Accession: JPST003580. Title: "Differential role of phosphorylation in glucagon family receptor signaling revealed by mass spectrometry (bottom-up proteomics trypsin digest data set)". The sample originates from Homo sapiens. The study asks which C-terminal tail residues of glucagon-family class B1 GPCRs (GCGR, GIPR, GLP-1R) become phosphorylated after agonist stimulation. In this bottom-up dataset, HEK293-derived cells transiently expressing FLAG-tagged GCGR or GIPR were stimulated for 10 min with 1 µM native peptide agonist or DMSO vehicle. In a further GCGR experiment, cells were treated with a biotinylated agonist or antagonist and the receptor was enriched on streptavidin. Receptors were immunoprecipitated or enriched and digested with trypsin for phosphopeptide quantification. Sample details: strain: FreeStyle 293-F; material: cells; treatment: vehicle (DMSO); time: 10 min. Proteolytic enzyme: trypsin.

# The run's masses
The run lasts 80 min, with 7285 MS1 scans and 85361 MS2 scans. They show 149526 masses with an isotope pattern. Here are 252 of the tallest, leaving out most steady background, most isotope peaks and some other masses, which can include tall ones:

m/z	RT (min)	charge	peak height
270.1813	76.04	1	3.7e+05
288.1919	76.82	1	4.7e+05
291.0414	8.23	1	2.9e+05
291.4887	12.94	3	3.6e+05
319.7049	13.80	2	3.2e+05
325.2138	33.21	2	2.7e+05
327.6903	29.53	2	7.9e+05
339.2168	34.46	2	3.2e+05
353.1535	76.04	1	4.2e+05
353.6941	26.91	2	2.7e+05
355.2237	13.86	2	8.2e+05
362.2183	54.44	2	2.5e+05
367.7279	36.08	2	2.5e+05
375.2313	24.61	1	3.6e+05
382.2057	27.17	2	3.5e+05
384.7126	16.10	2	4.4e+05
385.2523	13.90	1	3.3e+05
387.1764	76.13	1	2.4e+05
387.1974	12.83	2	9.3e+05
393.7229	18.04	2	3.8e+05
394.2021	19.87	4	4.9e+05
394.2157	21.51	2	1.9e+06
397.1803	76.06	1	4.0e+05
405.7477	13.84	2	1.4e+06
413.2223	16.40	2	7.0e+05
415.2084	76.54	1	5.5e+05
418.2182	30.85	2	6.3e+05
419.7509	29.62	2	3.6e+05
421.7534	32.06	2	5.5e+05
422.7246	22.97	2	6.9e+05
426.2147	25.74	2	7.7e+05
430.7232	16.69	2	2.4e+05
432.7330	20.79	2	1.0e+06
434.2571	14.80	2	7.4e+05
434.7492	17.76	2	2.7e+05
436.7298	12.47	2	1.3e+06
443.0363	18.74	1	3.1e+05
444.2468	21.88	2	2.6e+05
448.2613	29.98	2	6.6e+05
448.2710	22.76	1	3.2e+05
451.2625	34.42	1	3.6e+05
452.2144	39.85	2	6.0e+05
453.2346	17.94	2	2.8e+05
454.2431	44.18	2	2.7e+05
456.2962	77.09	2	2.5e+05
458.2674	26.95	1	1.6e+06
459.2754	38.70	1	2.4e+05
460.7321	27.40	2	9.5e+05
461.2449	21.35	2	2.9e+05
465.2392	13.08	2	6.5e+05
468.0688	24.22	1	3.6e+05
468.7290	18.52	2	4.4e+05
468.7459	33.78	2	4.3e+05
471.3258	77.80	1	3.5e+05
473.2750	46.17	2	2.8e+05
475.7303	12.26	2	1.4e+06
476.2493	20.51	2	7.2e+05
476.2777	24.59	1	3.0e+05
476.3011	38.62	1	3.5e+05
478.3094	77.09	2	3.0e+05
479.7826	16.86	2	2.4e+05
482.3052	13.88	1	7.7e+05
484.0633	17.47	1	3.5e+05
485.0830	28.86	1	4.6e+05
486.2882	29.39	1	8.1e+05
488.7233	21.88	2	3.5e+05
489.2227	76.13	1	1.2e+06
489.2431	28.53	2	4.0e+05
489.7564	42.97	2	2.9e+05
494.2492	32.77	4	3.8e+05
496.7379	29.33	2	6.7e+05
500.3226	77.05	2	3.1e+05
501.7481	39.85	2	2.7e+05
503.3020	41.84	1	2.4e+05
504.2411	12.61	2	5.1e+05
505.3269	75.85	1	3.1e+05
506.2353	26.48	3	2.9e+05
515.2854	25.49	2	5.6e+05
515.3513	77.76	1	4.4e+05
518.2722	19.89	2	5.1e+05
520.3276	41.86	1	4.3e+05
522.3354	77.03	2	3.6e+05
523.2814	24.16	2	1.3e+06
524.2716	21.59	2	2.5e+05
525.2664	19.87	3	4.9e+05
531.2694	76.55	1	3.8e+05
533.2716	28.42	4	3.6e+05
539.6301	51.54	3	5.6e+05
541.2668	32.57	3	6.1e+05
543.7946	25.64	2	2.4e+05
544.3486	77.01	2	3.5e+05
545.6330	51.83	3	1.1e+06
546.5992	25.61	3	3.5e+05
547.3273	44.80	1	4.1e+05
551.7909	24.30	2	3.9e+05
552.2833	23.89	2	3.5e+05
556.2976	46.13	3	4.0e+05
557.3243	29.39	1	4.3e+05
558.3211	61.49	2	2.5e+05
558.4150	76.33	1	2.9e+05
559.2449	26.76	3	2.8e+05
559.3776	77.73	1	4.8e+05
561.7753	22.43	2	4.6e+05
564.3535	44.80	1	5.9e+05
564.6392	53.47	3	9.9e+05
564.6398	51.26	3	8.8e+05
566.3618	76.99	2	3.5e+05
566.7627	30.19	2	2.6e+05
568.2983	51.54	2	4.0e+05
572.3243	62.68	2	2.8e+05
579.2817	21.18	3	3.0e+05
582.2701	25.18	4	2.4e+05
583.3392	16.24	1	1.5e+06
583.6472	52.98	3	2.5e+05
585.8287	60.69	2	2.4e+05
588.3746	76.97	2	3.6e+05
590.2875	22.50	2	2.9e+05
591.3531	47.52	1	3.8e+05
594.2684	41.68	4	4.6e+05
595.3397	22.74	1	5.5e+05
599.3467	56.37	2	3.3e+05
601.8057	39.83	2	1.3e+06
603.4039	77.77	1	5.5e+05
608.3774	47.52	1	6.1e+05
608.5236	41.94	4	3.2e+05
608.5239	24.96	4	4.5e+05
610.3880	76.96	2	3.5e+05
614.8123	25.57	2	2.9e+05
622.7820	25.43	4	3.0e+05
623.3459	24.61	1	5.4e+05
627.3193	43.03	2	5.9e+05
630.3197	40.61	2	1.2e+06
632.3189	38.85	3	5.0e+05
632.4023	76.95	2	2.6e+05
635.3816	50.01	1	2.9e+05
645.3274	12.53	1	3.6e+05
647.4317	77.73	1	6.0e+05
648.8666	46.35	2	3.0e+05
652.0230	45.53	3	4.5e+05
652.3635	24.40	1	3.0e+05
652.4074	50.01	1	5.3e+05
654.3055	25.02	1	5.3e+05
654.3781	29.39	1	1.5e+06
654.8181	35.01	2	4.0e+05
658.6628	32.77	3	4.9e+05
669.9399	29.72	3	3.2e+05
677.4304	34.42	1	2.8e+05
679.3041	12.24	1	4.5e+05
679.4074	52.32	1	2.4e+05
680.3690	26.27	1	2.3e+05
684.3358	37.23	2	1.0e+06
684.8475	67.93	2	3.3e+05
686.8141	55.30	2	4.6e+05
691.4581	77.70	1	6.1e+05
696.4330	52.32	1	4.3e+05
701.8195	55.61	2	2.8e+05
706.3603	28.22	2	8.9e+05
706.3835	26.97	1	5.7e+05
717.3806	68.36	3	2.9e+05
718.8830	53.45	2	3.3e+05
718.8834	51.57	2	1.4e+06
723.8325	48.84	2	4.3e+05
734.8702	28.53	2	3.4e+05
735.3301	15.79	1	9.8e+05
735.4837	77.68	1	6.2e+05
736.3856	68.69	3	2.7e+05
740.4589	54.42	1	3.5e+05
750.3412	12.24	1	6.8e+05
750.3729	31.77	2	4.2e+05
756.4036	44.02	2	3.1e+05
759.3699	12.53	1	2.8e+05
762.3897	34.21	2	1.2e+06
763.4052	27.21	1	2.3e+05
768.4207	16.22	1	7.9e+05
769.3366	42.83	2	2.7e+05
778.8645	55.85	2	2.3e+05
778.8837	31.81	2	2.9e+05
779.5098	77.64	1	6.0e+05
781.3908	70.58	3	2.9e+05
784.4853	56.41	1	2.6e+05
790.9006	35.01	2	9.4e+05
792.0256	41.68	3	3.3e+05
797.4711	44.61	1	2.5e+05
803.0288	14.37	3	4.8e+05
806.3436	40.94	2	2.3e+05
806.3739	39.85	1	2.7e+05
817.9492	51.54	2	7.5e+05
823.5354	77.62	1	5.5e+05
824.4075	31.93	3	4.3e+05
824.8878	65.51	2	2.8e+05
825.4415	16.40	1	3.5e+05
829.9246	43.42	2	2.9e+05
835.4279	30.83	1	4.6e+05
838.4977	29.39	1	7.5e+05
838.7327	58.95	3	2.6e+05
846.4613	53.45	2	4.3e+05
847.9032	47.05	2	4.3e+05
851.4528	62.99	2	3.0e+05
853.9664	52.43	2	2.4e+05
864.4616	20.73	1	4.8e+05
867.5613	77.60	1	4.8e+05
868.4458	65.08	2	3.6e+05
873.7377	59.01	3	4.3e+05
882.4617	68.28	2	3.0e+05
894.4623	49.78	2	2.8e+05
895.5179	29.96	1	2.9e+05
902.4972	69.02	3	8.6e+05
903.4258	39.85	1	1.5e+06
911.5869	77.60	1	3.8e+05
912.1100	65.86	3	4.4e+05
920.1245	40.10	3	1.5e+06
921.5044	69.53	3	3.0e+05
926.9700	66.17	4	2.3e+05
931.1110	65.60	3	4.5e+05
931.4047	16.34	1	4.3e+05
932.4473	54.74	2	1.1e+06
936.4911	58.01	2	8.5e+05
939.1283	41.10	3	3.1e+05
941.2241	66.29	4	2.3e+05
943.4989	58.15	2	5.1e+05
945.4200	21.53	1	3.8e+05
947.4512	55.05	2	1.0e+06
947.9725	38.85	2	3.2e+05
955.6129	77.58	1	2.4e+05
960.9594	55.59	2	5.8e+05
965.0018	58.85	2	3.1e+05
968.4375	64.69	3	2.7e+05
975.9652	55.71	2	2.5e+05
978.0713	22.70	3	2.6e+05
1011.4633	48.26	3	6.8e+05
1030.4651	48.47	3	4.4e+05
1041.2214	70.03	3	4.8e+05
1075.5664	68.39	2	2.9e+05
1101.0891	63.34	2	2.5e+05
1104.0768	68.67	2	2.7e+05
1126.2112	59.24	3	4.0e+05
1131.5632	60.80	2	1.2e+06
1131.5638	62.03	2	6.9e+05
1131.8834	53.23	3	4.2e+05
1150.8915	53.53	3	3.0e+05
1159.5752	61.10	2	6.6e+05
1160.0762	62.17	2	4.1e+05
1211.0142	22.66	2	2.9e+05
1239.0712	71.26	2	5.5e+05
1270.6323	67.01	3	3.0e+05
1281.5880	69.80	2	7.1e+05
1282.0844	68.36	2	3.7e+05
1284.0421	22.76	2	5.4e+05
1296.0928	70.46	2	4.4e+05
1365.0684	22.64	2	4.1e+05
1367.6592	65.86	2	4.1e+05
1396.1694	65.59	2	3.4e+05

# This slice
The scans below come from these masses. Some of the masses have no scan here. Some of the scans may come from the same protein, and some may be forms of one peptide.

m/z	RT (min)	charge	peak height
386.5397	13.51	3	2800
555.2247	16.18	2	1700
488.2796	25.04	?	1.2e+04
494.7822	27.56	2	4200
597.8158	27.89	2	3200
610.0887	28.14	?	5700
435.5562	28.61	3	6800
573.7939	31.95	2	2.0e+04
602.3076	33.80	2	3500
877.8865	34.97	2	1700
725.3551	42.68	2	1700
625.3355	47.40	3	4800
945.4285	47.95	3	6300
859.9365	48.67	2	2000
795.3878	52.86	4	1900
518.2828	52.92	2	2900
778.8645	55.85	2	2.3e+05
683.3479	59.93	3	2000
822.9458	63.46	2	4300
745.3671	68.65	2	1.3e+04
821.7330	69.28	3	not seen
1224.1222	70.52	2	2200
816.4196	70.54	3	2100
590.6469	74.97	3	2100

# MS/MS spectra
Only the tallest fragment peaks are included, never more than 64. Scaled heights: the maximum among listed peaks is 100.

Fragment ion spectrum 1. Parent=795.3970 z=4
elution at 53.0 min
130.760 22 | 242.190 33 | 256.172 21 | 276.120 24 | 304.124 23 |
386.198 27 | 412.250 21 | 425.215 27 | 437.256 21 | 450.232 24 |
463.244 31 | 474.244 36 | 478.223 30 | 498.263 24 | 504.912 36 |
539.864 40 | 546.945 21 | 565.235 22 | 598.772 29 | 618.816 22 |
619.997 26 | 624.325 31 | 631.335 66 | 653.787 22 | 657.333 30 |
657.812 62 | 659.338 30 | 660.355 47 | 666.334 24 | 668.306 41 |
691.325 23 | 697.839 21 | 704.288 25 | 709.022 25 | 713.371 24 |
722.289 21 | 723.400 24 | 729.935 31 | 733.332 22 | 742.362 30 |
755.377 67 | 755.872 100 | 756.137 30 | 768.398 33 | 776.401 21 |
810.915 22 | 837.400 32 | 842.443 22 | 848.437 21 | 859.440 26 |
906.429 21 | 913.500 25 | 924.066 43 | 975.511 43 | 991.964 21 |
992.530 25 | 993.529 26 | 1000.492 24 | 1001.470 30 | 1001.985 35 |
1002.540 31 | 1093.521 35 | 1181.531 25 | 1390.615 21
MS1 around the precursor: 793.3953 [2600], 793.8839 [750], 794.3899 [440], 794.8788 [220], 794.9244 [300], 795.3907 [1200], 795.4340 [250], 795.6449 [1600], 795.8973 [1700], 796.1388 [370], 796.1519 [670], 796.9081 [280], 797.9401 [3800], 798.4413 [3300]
Ions assigned:
mz,ion
463.244,y4
631.335,y6 +PA
768.398,y7 +H
755.377,y14(2+)
906.429,y17(2+) +SSQ
1000.492,y19(2+) +TS
1093.521,y21(2+) +SV
993.529,b10
697.839,y13-18(2+)
991.964,y19-17(2+)
975.511,b10-18
276.120,TSS internal
755.872,y14(2+) 13C
First choice: SGLYSLSSVVSVTSSSQPVTC[+57.0215]NVAHPATNTK
Match confidence: 0.60
Also possible: other (confidence 0.40)

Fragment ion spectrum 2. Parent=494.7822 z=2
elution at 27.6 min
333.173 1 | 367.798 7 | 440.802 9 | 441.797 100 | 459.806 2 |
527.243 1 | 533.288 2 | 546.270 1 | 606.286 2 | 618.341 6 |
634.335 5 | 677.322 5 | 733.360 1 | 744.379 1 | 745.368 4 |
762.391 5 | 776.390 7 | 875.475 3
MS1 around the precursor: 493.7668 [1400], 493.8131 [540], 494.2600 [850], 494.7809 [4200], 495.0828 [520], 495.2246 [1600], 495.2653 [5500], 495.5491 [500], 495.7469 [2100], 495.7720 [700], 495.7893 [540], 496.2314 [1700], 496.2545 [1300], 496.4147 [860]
Ions assigned:
mz,ion
333.173,y3 +DAK
533.288,y5 +SI
634.335,y6 +T
762.391,y7 +Q
875.475,y8 +L
744.379,y7-18
745.368,y7-17
First choice: ILQTSIDAK
Match confidence: 0.90
From: tRNA (32-2'-O)-methyltransferase regulator THADA (THADA, Q6YHU6)

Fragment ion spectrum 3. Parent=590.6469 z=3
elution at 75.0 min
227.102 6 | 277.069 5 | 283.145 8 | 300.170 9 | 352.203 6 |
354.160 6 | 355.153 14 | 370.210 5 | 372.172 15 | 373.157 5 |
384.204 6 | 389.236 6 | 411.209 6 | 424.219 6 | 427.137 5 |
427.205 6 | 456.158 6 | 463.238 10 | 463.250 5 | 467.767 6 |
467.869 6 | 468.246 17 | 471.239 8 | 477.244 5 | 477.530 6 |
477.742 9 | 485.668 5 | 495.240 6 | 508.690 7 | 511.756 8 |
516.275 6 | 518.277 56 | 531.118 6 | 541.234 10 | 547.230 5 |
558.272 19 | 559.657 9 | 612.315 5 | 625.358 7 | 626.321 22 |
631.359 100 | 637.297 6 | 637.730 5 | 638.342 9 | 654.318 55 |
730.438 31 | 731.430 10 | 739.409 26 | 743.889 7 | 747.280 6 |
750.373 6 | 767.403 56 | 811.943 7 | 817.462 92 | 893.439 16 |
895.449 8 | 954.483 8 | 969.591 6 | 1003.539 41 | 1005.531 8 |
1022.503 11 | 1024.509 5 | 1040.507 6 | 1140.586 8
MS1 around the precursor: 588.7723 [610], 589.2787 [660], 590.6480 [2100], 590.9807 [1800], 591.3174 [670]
Ions assigned:
mz,ion
389.236,y3 +EIK
518.277,y4 +E
631.359,y5 +L
730.438,y6 +V
817.462,y7 +S
1003.539,y8 +W
468.246,b4
654.318,b5 +W
767.403,b6 +L
1040.507,b8 +WS
637.297,b5-17
750.373,b6-17
1022.503,b8-18
626.321,a5
739.409,a6
227.102,PE internal
300.170,WL internal
372.172,LEE internal
471.239,VLEE internal
541.234,PEQW internal
First choice: LPEQWLWSVLEEIK
Match confidence: 0.99
From: tRNA (32-2'-O)-methyltransferase regulator THADA (THADA, Q6YHU6)

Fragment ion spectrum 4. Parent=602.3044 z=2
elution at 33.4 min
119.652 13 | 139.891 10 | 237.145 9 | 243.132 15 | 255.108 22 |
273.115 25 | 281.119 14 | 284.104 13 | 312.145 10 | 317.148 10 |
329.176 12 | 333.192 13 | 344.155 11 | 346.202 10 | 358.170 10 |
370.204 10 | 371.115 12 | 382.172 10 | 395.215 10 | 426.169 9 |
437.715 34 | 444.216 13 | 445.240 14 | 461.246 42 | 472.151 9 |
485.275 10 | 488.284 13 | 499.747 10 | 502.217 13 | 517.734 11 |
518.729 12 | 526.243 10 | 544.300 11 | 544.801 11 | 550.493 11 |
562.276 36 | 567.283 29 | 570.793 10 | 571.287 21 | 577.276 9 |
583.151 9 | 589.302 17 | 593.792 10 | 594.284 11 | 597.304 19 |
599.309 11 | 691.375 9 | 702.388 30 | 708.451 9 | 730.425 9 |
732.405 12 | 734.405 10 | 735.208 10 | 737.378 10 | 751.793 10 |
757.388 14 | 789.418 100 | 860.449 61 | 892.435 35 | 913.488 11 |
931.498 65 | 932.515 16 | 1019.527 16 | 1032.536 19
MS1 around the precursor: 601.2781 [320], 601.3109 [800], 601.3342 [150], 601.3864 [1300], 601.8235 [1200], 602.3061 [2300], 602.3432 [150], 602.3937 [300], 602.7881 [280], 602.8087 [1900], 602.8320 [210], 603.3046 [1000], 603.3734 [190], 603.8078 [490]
Ions assigned:
mz,ion
333.192,y2 +WK
461.246,y3 +Q
589.302,y4 +Q
702.388,y5 +L
789.418,y6 +S
395.215,y6(2+)
860.449,y7 +A
931.498,y8 +A
1032.536,y9 +T
273.115,b2 +[+57.0215]-NT
344.155,b3 +A
502.217,b5 +AS
444.216,y3-17
913.488,y8-18
255.108,b2-18
597.304,b6-18
593.792,p-17(2+)
329.176,SLQ internal
370.204,LQQ internal
First choice: [+57.0215]-NTAASLQQWK
Match confidence: 0.90
From: Survival motor neuron protein (SMN1, Q16637)

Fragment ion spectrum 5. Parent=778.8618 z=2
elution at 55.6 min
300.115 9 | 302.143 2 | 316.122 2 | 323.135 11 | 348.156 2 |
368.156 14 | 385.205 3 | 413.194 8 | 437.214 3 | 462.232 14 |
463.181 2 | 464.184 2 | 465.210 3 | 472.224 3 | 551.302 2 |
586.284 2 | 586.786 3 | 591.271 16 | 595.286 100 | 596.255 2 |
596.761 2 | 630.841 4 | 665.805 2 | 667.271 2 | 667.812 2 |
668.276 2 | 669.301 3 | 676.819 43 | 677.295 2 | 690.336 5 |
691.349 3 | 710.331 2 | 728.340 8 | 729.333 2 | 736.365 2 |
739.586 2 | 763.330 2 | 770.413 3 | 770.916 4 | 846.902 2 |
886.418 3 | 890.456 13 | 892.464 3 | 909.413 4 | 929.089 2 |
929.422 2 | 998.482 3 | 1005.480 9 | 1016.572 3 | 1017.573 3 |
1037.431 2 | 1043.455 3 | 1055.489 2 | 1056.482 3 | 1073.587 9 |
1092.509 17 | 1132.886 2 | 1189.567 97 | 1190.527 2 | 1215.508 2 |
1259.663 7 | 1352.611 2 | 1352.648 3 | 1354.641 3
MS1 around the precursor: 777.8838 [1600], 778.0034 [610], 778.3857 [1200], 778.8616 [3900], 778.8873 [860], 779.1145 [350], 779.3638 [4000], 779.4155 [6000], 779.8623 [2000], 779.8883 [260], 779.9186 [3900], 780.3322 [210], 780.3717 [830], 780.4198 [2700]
Ions assigned:
mz,ion
462.232,y3 +WEK
591.271,y4 +E
690.336,y5 +V
890.456,y7 +IS
1005.480,y8 +D
1092.509,y9 +S
1189.567,y10 +P
595.286,y10(2+)
1352.648,y11 +Y
676.819,y11(2+)
368.156,b3 +GFY
465.210,b4 +P
667.271,b6 +SD
437.214,y7-17(2+)
586.284,y10-18(2+)
667.812,y11-18(2+)
300.115,PSD internal
463.181,YPSD internal
First choice: GFYPSDISVEWEK
Match confidence: 0.99

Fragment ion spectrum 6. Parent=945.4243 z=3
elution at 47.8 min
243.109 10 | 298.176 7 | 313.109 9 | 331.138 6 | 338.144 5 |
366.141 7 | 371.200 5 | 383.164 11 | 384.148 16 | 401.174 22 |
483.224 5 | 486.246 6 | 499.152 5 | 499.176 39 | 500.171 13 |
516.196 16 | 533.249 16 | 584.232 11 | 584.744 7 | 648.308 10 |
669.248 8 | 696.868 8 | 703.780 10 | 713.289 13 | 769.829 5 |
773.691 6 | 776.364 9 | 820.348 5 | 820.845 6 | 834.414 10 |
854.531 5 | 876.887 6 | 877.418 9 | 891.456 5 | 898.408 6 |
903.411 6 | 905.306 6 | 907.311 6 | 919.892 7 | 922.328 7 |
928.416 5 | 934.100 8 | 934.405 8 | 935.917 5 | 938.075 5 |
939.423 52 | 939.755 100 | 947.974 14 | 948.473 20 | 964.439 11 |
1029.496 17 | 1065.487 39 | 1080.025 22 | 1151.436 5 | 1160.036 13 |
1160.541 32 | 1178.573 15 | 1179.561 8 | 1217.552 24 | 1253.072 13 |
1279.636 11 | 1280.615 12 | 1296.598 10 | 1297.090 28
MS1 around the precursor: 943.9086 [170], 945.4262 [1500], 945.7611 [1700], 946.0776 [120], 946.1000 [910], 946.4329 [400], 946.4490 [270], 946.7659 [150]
Ions assigned:
mz,ion
371.200,y3 +SHK
648.308,y5 +YN
776.364,y6 +Q
877.418,y7 +T
964.439,y8 +S
1065.487,y9 +T
533.249,y9(2+)
1178.573,y10 +L
1279.636,y11 +T
696.868,y12(2+) +L
834.414,y15(2+) +SST
947.974,y17(2+) +NL
1029.496,y18(2+) +Y
1080.025,y19(2+) +T
1160.036,y20(2+) +C[+57.0215]
1217.552,y21(2+) +D
1253.072,y22(2+) +A
1296.598,y23(2+) +S
243.109,b2 +QN
401.174,b4 +SA
516.196,b5 +D
1160.541,y10-18
313.109,b3-17
383.164,b4-18
384.148,b4-17
499.176,b5-17
922.328,b8-18
939.423,p-18(3+)
939.755,p-17(3+)
948.473,y17(2+) 13C
1297.090,y23(2+) 13C
First choice: QNSADC[+57.0215]TYNLSSTLTLTSTQYNSHK
Match confidence: 0.99

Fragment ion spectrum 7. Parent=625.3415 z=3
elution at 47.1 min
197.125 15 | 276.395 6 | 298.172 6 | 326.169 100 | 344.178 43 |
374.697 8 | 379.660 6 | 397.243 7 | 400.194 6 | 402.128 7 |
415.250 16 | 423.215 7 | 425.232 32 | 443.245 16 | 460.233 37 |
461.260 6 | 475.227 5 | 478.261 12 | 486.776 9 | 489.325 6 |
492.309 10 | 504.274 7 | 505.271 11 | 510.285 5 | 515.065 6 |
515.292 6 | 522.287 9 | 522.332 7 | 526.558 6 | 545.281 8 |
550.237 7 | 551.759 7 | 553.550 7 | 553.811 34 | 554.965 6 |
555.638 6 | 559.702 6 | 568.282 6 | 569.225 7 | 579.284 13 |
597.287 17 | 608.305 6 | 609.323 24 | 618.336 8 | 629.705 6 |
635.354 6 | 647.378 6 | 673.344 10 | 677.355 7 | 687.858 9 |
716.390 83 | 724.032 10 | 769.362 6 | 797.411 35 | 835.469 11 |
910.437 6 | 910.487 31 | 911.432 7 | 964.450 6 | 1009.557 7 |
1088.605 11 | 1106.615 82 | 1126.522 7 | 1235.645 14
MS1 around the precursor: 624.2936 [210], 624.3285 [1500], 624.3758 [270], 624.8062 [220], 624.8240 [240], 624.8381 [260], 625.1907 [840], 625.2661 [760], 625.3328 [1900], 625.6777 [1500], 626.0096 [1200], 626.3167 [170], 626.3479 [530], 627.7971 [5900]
Ions assigned:
mz,ion
460.233,y4
597.287,y5 +H
797.411,y7 +TV
910.487,y8 +L
1009.557,y9 +V
1106.615,y10 +P
553.811,y10(2+)
1235.645,y11 +E
618.336,y11(2+)
716.390,y13(2+) +PV
344.178,b3 +LTE
443.245,b4 +V
579.284,y5-18
1088.605,y10-18
609.323,y11-18(2+)
197.125,b2-18
326.169,b3-18
425.232,b4-18
522.287,b5-18
415.250,a4
647.378,PVLTVH internal
First choice: LTEVPVEPVLTVHPESK
Match confidence: 0.99
From: Pinin (PNN, Q9H307)

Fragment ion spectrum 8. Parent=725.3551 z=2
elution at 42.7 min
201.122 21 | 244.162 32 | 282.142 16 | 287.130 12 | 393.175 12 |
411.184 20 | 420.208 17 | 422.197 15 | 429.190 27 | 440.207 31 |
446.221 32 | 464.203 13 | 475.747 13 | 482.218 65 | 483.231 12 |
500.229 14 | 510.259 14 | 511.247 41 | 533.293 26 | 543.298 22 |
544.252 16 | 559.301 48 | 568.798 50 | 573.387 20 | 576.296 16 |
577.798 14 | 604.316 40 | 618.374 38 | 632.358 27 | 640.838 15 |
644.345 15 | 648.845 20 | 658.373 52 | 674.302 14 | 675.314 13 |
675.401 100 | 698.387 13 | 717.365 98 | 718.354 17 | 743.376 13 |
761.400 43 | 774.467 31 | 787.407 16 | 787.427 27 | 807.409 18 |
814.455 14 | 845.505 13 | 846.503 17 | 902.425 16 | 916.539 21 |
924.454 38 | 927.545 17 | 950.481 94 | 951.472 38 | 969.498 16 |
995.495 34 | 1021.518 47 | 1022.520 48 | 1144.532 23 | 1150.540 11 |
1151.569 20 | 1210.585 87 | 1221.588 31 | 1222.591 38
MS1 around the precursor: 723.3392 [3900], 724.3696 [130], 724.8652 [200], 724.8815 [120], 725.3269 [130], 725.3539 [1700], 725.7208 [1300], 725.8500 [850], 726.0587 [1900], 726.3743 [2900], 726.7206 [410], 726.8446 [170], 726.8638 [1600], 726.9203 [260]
Ions assigned:
mz,ion
244.162,y2 +PK
446.221,y4 +SD
559.301,y5 +L
658.373,y6 +V
787.427,y7 +E
950.481,y8 +Y
475.747,y8(2+)
1021.518,y9 +A
1150.540,y10 +E
1221.588,y11 +A
429.190,b4
500.229,b5 +A
282.142,b3-18
411.184,b4-18
482.218,b5-18
201.122,a2
1022.520,y9 13C
1222.591,y11 13C
First choice: EVAEAYEVLSDPK
Match confidence: 0.99
From: DnaJ homolog subfamily B member 4 (DNAJB4, Q9UDY4)

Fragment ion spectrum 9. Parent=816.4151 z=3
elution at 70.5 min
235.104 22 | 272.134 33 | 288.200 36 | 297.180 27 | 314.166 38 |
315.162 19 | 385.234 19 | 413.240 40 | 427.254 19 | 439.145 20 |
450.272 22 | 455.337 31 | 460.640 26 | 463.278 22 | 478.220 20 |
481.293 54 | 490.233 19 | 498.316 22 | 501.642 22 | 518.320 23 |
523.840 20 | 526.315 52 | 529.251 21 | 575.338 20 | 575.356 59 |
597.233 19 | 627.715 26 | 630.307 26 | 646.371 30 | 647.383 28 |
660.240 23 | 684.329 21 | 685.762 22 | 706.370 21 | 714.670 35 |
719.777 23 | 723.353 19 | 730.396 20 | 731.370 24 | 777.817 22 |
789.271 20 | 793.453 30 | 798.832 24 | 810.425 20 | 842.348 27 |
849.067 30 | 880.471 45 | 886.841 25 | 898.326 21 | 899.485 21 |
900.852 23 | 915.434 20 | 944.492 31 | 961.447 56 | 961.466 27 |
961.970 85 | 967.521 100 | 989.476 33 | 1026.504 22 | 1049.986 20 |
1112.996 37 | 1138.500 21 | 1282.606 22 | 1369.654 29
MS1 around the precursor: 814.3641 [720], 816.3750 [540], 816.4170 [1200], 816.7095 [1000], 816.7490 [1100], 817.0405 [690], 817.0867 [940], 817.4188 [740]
Ions assigned:
mz,ion
288.200,y2 +LR
575.356,y5 +TSV
646.371,y6 +A
793.453,y7 +F
880.471,y8 +S
967.521,y9 +S
961.466,y17(2+)
314.166,b3 +IEA
413.240,b4 +V
526.315,b5 +L
1026.504,b9
810.425,p-18(3+)
315.162,NLS internal
First choice: IEAVLPQC[+57.0215]DLNNLSSFATSVLR
Match confidence: 0.90
From: FAST kinase domain-containing protein 1, mitochondrial (FASTKD1, Q53R41)

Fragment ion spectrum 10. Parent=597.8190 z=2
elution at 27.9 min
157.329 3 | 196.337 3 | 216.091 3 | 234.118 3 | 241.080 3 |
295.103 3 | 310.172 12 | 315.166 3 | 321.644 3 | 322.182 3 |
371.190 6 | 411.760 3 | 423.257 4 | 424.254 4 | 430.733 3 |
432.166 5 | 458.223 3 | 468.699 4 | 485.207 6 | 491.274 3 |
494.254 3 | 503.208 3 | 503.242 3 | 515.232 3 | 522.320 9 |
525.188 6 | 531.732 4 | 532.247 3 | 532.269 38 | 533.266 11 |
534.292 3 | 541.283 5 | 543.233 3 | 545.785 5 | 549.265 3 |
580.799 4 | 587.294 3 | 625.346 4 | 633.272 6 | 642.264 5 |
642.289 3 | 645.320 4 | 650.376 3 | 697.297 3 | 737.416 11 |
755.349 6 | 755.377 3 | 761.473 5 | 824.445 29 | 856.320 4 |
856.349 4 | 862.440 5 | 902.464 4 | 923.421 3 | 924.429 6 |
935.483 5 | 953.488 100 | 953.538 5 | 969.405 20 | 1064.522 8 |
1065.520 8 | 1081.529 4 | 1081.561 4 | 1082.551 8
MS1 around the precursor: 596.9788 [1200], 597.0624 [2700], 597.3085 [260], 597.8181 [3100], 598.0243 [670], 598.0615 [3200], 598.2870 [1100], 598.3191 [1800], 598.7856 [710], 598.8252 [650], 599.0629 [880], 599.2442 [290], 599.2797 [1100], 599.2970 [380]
Ions assigned:
mz,ion
310.172,y2 +YK
423.257,y3 +L
522.320,y4 +V
650.376,y5 +Q
737.416,y6 +S
824.445,y7 +S
953.488,y8 +E
1081.561,y9 +Q
541.283,y9(2+)
371.190,b3 +IQE
458.223,b4 +S
935.483,y8-18
1064.522,y9-17
532.269,y9-18(2+)
755.349,b7-17
315.166,SQV internal
432.166,QESS internal
1065.520,y9-17 13C
First choice: IQESSQVLYK
Match confidence: 0.99
From: tRNA (32-2'-O)-methyltransferase regulator THADA (THADA, Q6YHU6)

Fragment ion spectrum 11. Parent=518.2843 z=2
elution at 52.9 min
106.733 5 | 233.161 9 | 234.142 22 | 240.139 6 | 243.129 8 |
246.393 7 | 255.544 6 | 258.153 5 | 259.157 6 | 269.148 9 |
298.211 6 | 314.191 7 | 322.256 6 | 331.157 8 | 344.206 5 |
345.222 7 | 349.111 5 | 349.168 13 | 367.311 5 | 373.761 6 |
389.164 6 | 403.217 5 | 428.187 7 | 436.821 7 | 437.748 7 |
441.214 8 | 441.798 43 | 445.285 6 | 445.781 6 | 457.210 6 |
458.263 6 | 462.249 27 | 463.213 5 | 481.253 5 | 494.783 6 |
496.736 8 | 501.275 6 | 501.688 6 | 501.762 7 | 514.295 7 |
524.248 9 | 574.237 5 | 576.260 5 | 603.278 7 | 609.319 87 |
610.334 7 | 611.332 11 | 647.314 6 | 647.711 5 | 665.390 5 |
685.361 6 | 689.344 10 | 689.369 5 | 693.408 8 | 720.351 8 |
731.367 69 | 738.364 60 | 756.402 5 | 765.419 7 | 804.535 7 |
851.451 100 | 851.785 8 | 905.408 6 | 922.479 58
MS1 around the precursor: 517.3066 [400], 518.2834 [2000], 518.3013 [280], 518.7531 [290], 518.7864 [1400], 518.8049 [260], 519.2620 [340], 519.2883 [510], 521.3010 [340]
Ions assigned:
mz,ion
234.142,y2 +SK
349.168,y3 +D
462.249,y4 +L
609.319,y5 +F
738.364,y6 +E
851.451,y7 +L
922.479,y8 +A
298.211,b3 +IAL
331.157,y3-18
720.351,y6-18
463.213,FLDS internal
First choice: IALEFLDSK
Match confidence: 0.99
From: FAST kinase domain-containing protein 1, mitochondrial (FASTKD1, Q53R41)

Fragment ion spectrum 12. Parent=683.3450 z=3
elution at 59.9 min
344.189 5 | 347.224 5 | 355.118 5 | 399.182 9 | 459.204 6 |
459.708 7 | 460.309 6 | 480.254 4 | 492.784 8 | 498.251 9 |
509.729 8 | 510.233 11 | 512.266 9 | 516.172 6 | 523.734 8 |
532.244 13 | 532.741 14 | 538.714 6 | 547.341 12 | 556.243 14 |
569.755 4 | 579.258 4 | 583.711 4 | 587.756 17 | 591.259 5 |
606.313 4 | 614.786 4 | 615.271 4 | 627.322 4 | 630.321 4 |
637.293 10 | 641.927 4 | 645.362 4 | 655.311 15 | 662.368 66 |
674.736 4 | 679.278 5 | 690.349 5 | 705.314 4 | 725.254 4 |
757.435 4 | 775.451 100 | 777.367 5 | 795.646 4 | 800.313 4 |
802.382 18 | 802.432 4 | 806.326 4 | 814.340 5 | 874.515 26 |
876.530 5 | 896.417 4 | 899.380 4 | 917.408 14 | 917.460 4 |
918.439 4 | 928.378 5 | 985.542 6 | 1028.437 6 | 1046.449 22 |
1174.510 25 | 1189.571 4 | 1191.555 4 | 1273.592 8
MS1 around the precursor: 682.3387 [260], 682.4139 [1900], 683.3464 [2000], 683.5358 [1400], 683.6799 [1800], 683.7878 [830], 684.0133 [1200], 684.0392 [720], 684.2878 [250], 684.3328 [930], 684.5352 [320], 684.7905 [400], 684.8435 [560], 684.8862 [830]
Ions assigned:
mz,ion
347.224,y3 +TVK
460.309,y4 +L
547.341,y5 +S
662.368,y6 +D
775.451,y7 +I
874.515,y8 +V
556.243,b4
655.311,b5 +V
802.382,b6 +F
917.408,b7 +D
459.204,b7(2+)
1046.449,b8 +E
523.734,b8(2+)
1174.510,b9 +Q
587.756,b9(2+)
1273.592,b10 +V
637.293,b10(2+)
757.435,y7-18
985.542,y9-17
492.784,y9-18(2+)
1028.437,b8-18
627.322,a5
459.708,b7(2+) 13C
First choice: FVDH[+57.0215]VFDEQVIDSLTVK
Match confidence: 0.40
Also possible: [+57.0215]-FVDHVFDEQVIDSLTVK (confidence 0.30); FVD[+57.0215]HVFDEQVIDSLTVK (confidence 0.05); other (confidence 0.25)
From: Dolichyl-diphosphooligosaccharide--protein glycosyltransferase subunit 1 (RPN1, P04843), if the peptide is right

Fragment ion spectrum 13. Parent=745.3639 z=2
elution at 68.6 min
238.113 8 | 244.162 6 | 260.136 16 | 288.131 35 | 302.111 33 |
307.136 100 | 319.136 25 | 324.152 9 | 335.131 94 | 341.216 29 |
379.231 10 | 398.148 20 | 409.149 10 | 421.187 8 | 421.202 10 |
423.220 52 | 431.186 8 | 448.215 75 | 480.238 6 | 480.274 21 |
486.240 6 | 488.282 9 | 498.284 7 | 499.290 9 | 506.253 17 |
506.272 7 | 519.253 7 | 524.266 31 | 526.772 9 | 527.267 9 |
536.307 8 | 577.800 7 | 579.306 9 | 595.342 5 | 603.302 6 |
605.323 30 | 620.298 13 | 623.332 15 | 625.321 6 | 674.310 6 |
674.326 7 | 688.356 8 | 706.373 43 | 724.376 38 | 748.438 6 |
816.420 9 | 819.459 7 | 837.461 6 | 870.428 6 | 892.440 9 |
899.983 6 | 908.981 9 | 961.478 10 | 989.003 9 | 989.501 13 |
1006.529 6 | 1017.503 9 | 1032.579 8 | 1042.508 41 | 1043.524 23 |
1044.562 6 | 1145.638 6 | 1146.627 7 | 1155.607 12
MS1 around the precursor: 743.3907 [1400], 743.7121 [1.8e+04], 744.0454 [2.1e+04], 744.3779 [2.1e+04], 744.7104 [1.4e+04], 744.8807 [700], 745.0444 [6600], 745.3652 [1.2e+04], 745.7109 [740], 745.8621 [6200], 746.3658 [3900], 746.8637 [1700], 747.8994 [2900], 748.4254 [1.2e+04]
Ions assigned: none made
First choice: not identified

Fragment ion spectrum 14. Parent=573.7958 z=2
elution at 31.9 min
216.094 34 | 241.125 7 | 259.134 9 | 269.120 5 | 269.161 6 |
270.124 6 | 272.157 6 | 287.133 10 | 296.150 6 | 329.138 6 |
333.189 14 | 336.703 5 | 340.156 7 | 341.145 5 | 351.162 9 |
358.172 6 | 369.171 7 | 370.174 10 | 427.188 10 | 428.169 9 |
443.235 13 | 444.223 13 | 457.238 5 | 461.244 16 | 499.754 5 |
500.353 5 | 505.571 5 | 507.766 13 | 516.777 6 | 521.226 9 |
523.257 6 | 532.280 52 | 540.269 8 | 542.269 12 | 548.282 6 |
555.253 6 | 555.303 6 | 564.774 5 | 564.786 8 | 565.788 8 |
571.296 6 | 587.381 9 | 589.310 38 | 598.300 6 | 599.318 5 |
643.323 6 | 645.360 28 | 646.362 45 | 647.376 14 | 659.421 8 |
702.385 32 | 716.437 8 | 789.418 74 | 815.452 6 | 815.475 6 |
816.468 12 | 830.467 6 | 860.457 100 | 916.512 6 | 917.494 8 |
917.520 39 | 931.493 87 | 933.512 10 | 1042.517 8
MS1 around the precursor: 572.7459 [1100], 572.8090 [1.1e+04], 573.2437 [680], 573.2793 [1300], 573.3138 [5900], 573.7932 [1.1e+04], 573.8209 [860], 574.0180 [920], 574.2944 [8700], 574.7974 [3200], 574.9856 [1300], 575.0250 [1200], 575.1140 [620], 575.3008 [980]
Compared with scan 4, the neutral mass is about 57.02 Da lighter. Shared peaks include scan 4's y2, y3, y4, y5, y6, y7 and y8. Moved by the same mass: scan 4's b2 to 216.094, b3 to 287.133.
Ions assigned:
mz,ion
333.189,y2 +WK
461.244,y3 +Q
589.310,y4 +Q
702.385,y5 +L
789.418,y6 +S
860.457,y7 +A
931.493,y8 +A
516.777,y9(2+) +T
216.094,b2 +NT
287.133,b3 +A
358.172,b4 +A
443.235,y3-18
444.223,y3-17
571.296,y4-18
457.238,y8-18(2+)
507.766,y9-18(2+)
269.120,b3-18
340.156,b4-18
341.145,b4-17
427.188,b5-18
428.169,b5-17
540.269,b6-18
259.134,a3
564.786,p-18(2+)
272.157,ASL internal
First choice: NTAASLQQWK
Match confidence: 0.99
From: Survival motor neuron protein (SMN1, Q16637)

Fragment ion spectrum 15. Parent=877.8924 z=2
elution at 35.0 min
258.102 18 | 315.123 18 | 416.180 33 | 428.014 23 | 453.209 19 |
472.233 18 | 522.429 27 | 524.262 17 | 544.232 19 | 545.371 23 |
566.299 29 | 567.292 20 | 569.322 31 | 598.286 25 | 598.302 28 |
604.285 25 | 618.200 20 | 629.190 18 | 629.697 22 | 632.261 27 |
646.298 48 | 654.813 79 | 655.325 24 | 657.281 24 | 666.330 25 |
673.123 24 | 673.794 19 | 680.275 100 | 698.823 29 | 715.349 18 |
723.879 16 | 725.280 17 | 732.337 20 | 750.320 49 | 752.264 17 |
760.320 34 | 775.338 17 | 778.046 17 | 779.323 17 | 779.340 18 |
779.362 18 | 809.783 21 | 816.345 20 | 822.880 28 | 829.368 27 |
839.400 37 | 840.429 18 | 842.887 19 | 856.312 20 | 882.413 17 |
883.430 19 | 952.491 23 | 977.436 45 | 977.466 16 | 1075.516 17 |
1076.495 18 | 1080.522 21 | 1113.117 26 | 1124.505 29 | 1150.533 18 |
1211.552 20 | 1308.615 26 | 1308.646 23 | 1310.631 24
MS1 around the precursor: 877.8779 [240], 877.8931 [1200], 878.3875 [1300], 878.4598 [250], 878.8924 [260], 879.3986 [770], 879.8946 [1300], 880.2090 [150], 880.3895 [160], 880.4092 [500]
Ions assigned:
mz,ion
680.275,y6
977.436,y9 +PSL
1124.505,y10 +F
1211.552,y11 +S
416.180,b4
544.232,b5 +Q
1075.516,b10
775.338,y7-18
760.320,b7-18
First choice: TGQEQSFPSLGSC[+57.0215]NSR
Match confidence: 0.90
From: tRNA (32-2'-O)-methyltransferase regulator THADA (THADA, Q6YHU6)

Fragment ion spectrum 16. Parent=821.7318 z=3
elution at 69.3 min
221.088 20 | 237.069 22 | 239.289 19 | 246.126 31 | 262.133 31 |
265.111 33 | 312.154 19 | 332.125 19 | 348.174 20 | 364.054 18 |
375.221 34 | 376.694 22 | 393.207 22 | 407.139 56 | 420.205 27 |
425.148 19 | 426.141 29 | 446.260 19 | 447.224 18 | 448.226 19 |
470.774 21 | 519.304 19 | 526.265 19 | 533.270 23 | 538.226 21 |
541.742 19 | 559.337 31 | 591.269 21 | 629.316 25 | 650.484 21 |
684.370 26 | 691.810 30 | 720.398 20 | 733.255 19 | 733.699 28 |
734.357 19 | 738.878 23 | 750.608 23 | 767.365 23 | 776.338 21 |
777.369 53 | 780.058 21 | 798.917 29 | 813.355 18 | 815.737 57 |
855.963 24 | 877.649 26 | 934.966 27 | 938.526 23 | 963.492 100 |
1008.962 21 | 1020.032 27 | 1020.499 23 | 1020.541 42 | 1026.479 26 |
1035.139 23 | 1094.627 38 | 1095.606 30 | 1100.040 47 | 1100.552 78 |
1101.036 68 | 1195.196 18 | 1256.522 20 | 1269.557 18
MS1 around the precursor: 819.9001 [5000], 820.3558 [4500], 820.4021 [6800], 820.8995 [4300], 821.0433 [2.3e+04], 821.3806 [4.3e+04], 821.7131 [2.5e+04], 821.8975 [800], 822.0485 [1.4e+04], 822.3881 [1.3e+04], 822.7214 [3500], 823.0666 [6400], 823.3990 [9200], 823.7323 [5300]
Ions assigned:
mz,ion
375.221,y3 +IDK
446.260,y4 +A
559.337,y5 +L
938.526,y8 +EHI
519.304,y9(2+) +V
1094.627,y10 +G
684.370,y12(2+) +C[+57.0215]I
934.966,y16(2+)
963.492,y17(2+) +G
1020.032,y18(2+) +L
1100.040,y19(2+) +C[+57.0215]
733.699,y19(3+)
425.148,b3 +YTC[+57.0215]
538.226,b4 +L
1256.522,b10
407.139,b3-18
815.737,p-18(3+)
1020.541,y18(2+) 13C
First choice: YTC[+57.0215]LGC[+57.0215]LVEC[+57.0215]IGVEHILAIDK
Match confidence: 0.99
From: tRNA (32-2'-O)-methyltransferase regulator THADA (THADA, Q6YHU6)

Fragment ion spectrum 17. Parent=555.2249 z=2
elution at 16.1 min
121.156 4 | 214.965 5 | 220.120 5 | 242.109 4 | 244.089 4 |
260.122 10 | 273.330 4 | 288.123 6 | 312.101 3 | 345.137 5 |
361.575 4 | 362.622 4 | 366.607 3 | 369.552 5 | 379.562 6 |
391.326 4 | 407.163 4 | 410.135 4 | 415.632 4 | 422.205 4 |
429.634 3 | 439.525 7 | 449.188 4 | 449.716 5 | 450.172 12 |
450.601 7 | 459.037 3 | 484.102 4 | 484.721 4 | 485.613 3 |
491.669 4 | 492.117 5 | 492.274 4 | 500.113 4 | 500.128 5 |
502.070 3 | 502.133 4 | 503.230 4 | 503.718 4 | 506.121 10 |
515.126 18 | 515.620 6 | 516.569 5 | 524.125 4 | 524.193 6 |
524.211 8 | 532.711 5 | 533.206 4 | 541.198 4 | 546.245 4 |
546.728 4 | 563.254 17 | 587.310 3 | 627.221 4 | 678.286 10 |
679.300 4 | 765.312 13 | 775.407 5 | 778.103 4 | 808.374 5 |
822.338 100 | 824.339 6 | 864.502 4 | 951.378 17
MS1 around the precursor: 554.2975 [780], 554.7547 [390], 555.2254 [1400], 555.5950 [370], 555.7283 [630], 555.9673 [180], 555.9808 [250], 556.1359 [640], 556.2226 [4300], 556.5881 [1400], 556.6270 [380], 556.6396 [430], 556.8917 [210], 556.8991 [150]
Ions assigned:
mz,ion
450.172,y3 +C[+57.0215]DR
563.254,y4 +L
678.286,y5 +D
765.312,y6 +S
822.338,y7 +G
951.378,y8 +E
288.123,b2 +[+57.0215]-TE
345.137,b3 +G
260.122,a2
First choice: [+57.0215]-TEGSDLC[+57.0215]DR
Match confidence: 0.85
Also possible: other (confidence 0.15)
From: Dolichyl-diphosphooligosaccharide--protein glycosyltransferase subunit 1 (RPN1, P04843)

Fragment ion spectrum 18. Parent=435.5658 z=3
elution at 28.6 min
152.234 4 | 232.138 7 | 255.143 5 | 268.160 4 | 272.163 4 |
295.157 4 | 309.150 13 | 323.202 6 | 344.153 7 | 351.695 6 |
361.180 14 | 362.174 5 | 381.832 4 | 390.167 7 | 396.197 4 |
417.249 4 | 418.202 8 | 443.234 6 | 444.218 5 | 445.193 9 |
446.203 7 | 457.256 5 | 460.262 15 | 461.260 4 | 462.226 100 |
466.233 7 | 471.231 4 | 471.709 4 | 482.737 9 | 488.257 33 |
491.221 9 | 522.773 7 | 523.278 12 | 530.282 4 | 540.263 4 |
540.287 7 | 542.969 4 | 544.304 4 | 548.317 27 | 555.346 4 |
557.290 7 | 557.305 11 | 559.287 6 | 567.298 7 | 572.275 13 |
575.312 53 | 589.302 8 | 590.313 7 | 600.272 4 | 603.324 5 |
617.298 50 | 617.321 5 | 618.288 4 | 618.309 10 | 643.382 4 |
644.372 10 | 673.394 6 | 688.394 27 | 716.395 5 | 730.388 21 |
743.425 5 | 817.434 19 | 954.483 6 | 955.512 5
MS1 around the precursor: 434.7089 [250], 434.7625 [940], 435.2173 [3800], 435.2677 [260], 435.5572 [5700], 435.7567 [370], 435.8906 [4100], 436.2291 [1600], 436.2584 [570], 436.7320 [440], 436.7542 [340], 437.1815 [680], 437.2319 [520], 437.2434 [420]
Ions assigned: none made
First choice: not identified

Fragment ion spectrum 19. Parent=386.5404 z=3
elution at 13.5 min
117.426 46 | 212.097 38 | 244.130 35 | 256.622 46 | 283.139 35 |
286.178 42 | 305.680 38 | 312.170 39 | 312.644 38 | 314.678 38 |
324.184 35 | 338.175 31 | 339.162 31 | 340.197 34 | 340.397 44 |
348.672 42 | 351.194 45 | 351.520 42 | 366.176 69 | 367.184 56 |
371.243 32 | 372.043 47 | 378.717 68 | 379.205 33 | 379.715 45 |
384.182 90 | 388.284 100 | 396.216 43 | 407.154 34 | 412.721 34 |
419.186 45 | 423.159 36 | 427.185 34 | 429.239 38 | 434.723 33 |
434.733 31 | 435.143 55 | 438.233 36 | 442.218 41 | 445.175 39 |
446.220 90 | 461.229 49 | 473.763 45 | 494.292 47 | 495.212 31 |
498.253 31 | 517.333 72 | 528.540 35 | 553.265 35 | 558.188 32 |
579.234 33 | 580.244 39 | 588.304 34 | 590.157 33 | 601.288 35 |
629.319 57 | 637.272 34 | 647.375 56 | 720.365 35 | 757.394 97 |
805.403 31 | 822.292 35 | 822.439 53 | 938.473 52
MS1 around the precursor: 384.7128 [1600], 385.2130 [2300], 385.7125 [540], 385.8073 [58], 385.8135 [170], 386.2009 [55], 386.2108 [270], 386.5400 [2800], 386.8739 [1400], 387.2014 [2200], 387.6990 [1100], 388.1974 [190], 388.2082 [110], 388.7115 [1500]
Ions assigned:
mz,ion
388.284,y3 +LKK
517.333,y4 +E
473.763,y8(2+)
283.139,b3 +PNA
384.182,b4 +T
378.717,y6-18(2+)
379.205,y6-17(2+)
429.239,y7-18(2+)
366.176,b4-18
495.212,b5-17
First choice: PNATQEELKK
Match confidence: 0.98
From: DnaJ homolog subfamily A member 1 (DNAJA1, P31689)

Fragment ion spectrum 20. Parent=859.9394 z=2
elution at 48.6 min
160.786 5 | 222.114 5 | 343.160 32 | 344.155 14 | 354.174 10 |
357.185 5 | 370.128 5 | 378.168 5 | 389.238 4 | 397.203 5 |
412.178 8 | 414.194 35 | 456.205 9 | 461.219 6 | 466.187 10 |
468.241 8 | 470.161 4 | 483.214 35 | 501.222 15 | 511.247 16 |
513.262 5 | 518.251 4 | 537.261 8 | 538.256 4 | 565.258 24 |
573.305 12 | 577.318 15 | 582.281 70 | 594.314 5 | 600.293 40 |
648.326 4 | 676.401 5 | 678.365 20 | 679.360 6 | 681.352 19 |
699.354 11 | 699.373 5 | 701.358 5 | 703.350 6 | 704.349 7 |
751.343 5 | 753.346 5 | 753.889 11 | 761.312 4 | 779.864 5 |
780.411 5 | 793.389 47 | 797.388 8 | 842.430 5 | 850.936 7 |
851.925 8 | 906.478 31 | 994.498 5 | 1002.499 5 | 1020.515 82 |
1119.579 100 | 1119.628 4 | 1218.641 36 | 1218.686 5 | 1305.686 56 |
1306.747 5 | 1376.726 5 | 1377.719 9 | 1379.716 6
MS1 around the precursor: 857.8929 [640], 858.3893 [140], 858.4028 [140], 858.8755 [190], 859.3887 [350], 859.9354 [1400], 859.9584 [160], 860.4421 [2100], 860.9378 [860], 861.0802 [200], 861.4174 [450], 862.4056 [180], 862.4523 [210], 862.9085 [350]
Ions assigned:
mz,ion
389.238,y3 +EIK
577.318,y5 +ST
678.365,y6 +T
793.389,y7 +D
906.478,y8 +I
1020.515,y9 +N
1119.579,y10 +V
1218.641,y11 +V
1305.686,y12 +S
1376.726,y13 +A
343.160,b3 +DLN
414.194,b4 +A
501.222,b5 +S
600.293,b6 +V
699.373,b7 +V
1002.499,y9-18
483.214,b5-18
582.281,b6-18
681.352,b7-18
850.936,p-18(2+)
First choice: DLNASVVNIDTSTEIK
Match confidence: 0.99
From: tRNA (32-2'-O)-methyltransferase regulator THADA (THADA, Q6YHU6)

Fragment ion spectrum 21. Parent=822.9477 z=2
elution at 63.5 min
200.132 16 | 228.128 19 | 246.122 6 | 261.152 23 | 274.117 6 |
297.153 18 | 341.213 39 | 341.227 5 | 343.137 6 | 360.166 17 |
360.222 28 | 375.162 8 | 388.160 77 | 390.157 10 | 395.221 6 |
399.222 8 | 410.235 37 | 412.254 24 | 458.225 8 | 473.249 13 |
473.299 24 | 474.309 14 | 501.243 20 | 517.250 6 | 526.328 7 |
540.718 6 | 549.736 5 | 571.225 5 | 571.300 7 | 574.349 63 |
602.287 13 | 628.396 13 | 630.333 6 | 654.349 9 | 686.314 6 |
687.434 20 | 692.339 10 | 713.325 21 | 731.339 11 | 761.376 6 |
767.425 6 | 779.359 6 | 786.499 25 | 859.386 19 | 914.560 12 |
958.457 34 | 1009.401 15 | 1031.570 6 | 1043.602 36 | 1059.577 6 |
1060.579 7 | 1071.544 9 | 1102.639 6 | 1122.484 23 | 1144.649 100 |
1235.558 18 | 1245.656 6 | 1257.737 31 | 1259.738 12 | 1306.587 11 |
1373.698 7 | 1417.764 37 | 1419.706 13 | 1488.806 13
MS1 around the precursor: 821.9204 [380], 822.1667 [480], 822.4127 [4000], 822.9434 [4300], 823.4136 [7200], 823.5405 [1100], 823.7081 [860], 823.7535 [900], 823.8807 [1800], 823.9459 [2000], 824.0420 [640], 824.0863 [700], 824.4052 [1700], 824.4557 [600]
Ions assigned:
mz,ion
261.152,y2 +NK
360.222,y3 +V
473.299,y4 +L
574.349,y5 +T
687.434,y6 +L
786.499,y7 +V
914.560,y8 +Q
1043.602,y9 +E
1144.649,y10 +T
1257.737,y11 +I
1417.764,y12 +C[+57.0215]
1488.806,y13 +A
228.128,b2 +[+57.0215]-VA
388.160,b3 +C[+57.0215]
501.243,b4 +I
602.287,b5 +T
731.339,b6 +E
859.386,b7 +Q
958.457,b8 +V
1071.544,b9 +L
713.325,b6-18
360.166,a3
473.249,a4
341.213,QVL internal
First choice: [+57.0215]-VAC[+57.0215]ITEQVLTLVNK
Match confidence: 0.90
From: Dolichyl-diphosphooligosaccharide--protein glycosyltransferase subunit 1 (RPN1, P04843)

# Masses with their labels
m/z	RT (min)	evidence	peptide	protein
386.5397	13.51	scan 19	PNATQEELKK	DNAJA1
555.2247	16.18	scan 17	[+57.0215]-TEGSDLC[+57.0215]DR	RPN1
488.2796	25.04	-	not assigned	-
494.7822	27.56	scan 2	ILQTSIDAK	THADA
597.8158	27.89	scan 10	IQESSQVLYK	THADA
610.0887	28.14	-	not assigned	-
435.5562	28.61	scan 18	not assigned	-
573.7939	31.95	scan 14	NTAASLQQWK	SMN1
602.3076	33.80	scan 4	[+57.0215]-NTAASLQQWK	SMN1
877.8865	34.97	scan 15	TGQEQSFPSLGSC[+57.0215]NSR	THADA
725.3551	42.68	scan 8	EVAEAYEVLSDPK	DNAJB4
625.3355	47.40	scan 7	LTEVPVEPVLTVHPESK	PNN
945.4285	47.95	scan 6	QNSADC[+57.0215]TYNLSSTLTLTSTQYNSHK	-
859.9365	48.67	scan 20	DLNASVVNIDTSTEIK	THADA
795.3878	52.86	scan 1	SGLYSLSSVVSVTSSSQPVTC[+57.0215]NVAHPATNTK (uncertain)	-
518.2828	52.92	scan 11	IALEFLDSK	FASTKD1
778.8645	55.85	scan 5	GFYPSDISVEWEK	-
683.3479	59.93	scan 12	FVDH[+57.0215]VFDEQVIDSLTVK (only a guess)	RPN1, if the peptide is right
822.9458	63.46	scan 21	[+57.0215]-VAC[+57.0215]ITEQVLTLVNK	RPN1
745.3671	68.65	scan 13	not assigned	-
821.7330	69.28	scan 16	YTC[+57.0215]LGC[+57.0215]LVEC[+57.0215]IGVEHILAIDK	THADA
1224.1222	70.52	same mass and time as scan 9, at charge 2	IEAVLPQC[+57.0215]DLNNLSSFATSVLR	FASTKD1
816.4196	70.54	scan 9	IEAVLPQC[+57.0215]DLNNLSSFATSVLR	FASTKD1
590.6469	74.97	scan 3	LPEQWLWSVLEEIK	THADA

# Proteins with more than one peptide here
- Scans 2, 3, 10, 15, 16 and 20: 6 peptides of tRNA (32-2'-O)-methyltransferase regulator THADA (THADA, Q6YHU6). These scans cover residues 455-475, 567-591, 693-702, 1020-1035 and 1134-1147 of its 1953 residues.
- Scans 9 and 11: 2 peptides of FAST kinase domain-containing protein 1, mitochondrial (FASTKD1, Q53R41). These scans cover residues 439-460 and 777-785 of its 847 residues.
- Scans 17 and 21: 2 peptides of Dolichyl-diphosphooligosaccharide--protein glycosyltransferase subunit 1 (RPN1, P04843). These scans cover residues 475-488 and 539-547 of its 607 residues. Scan 12 may belong here too.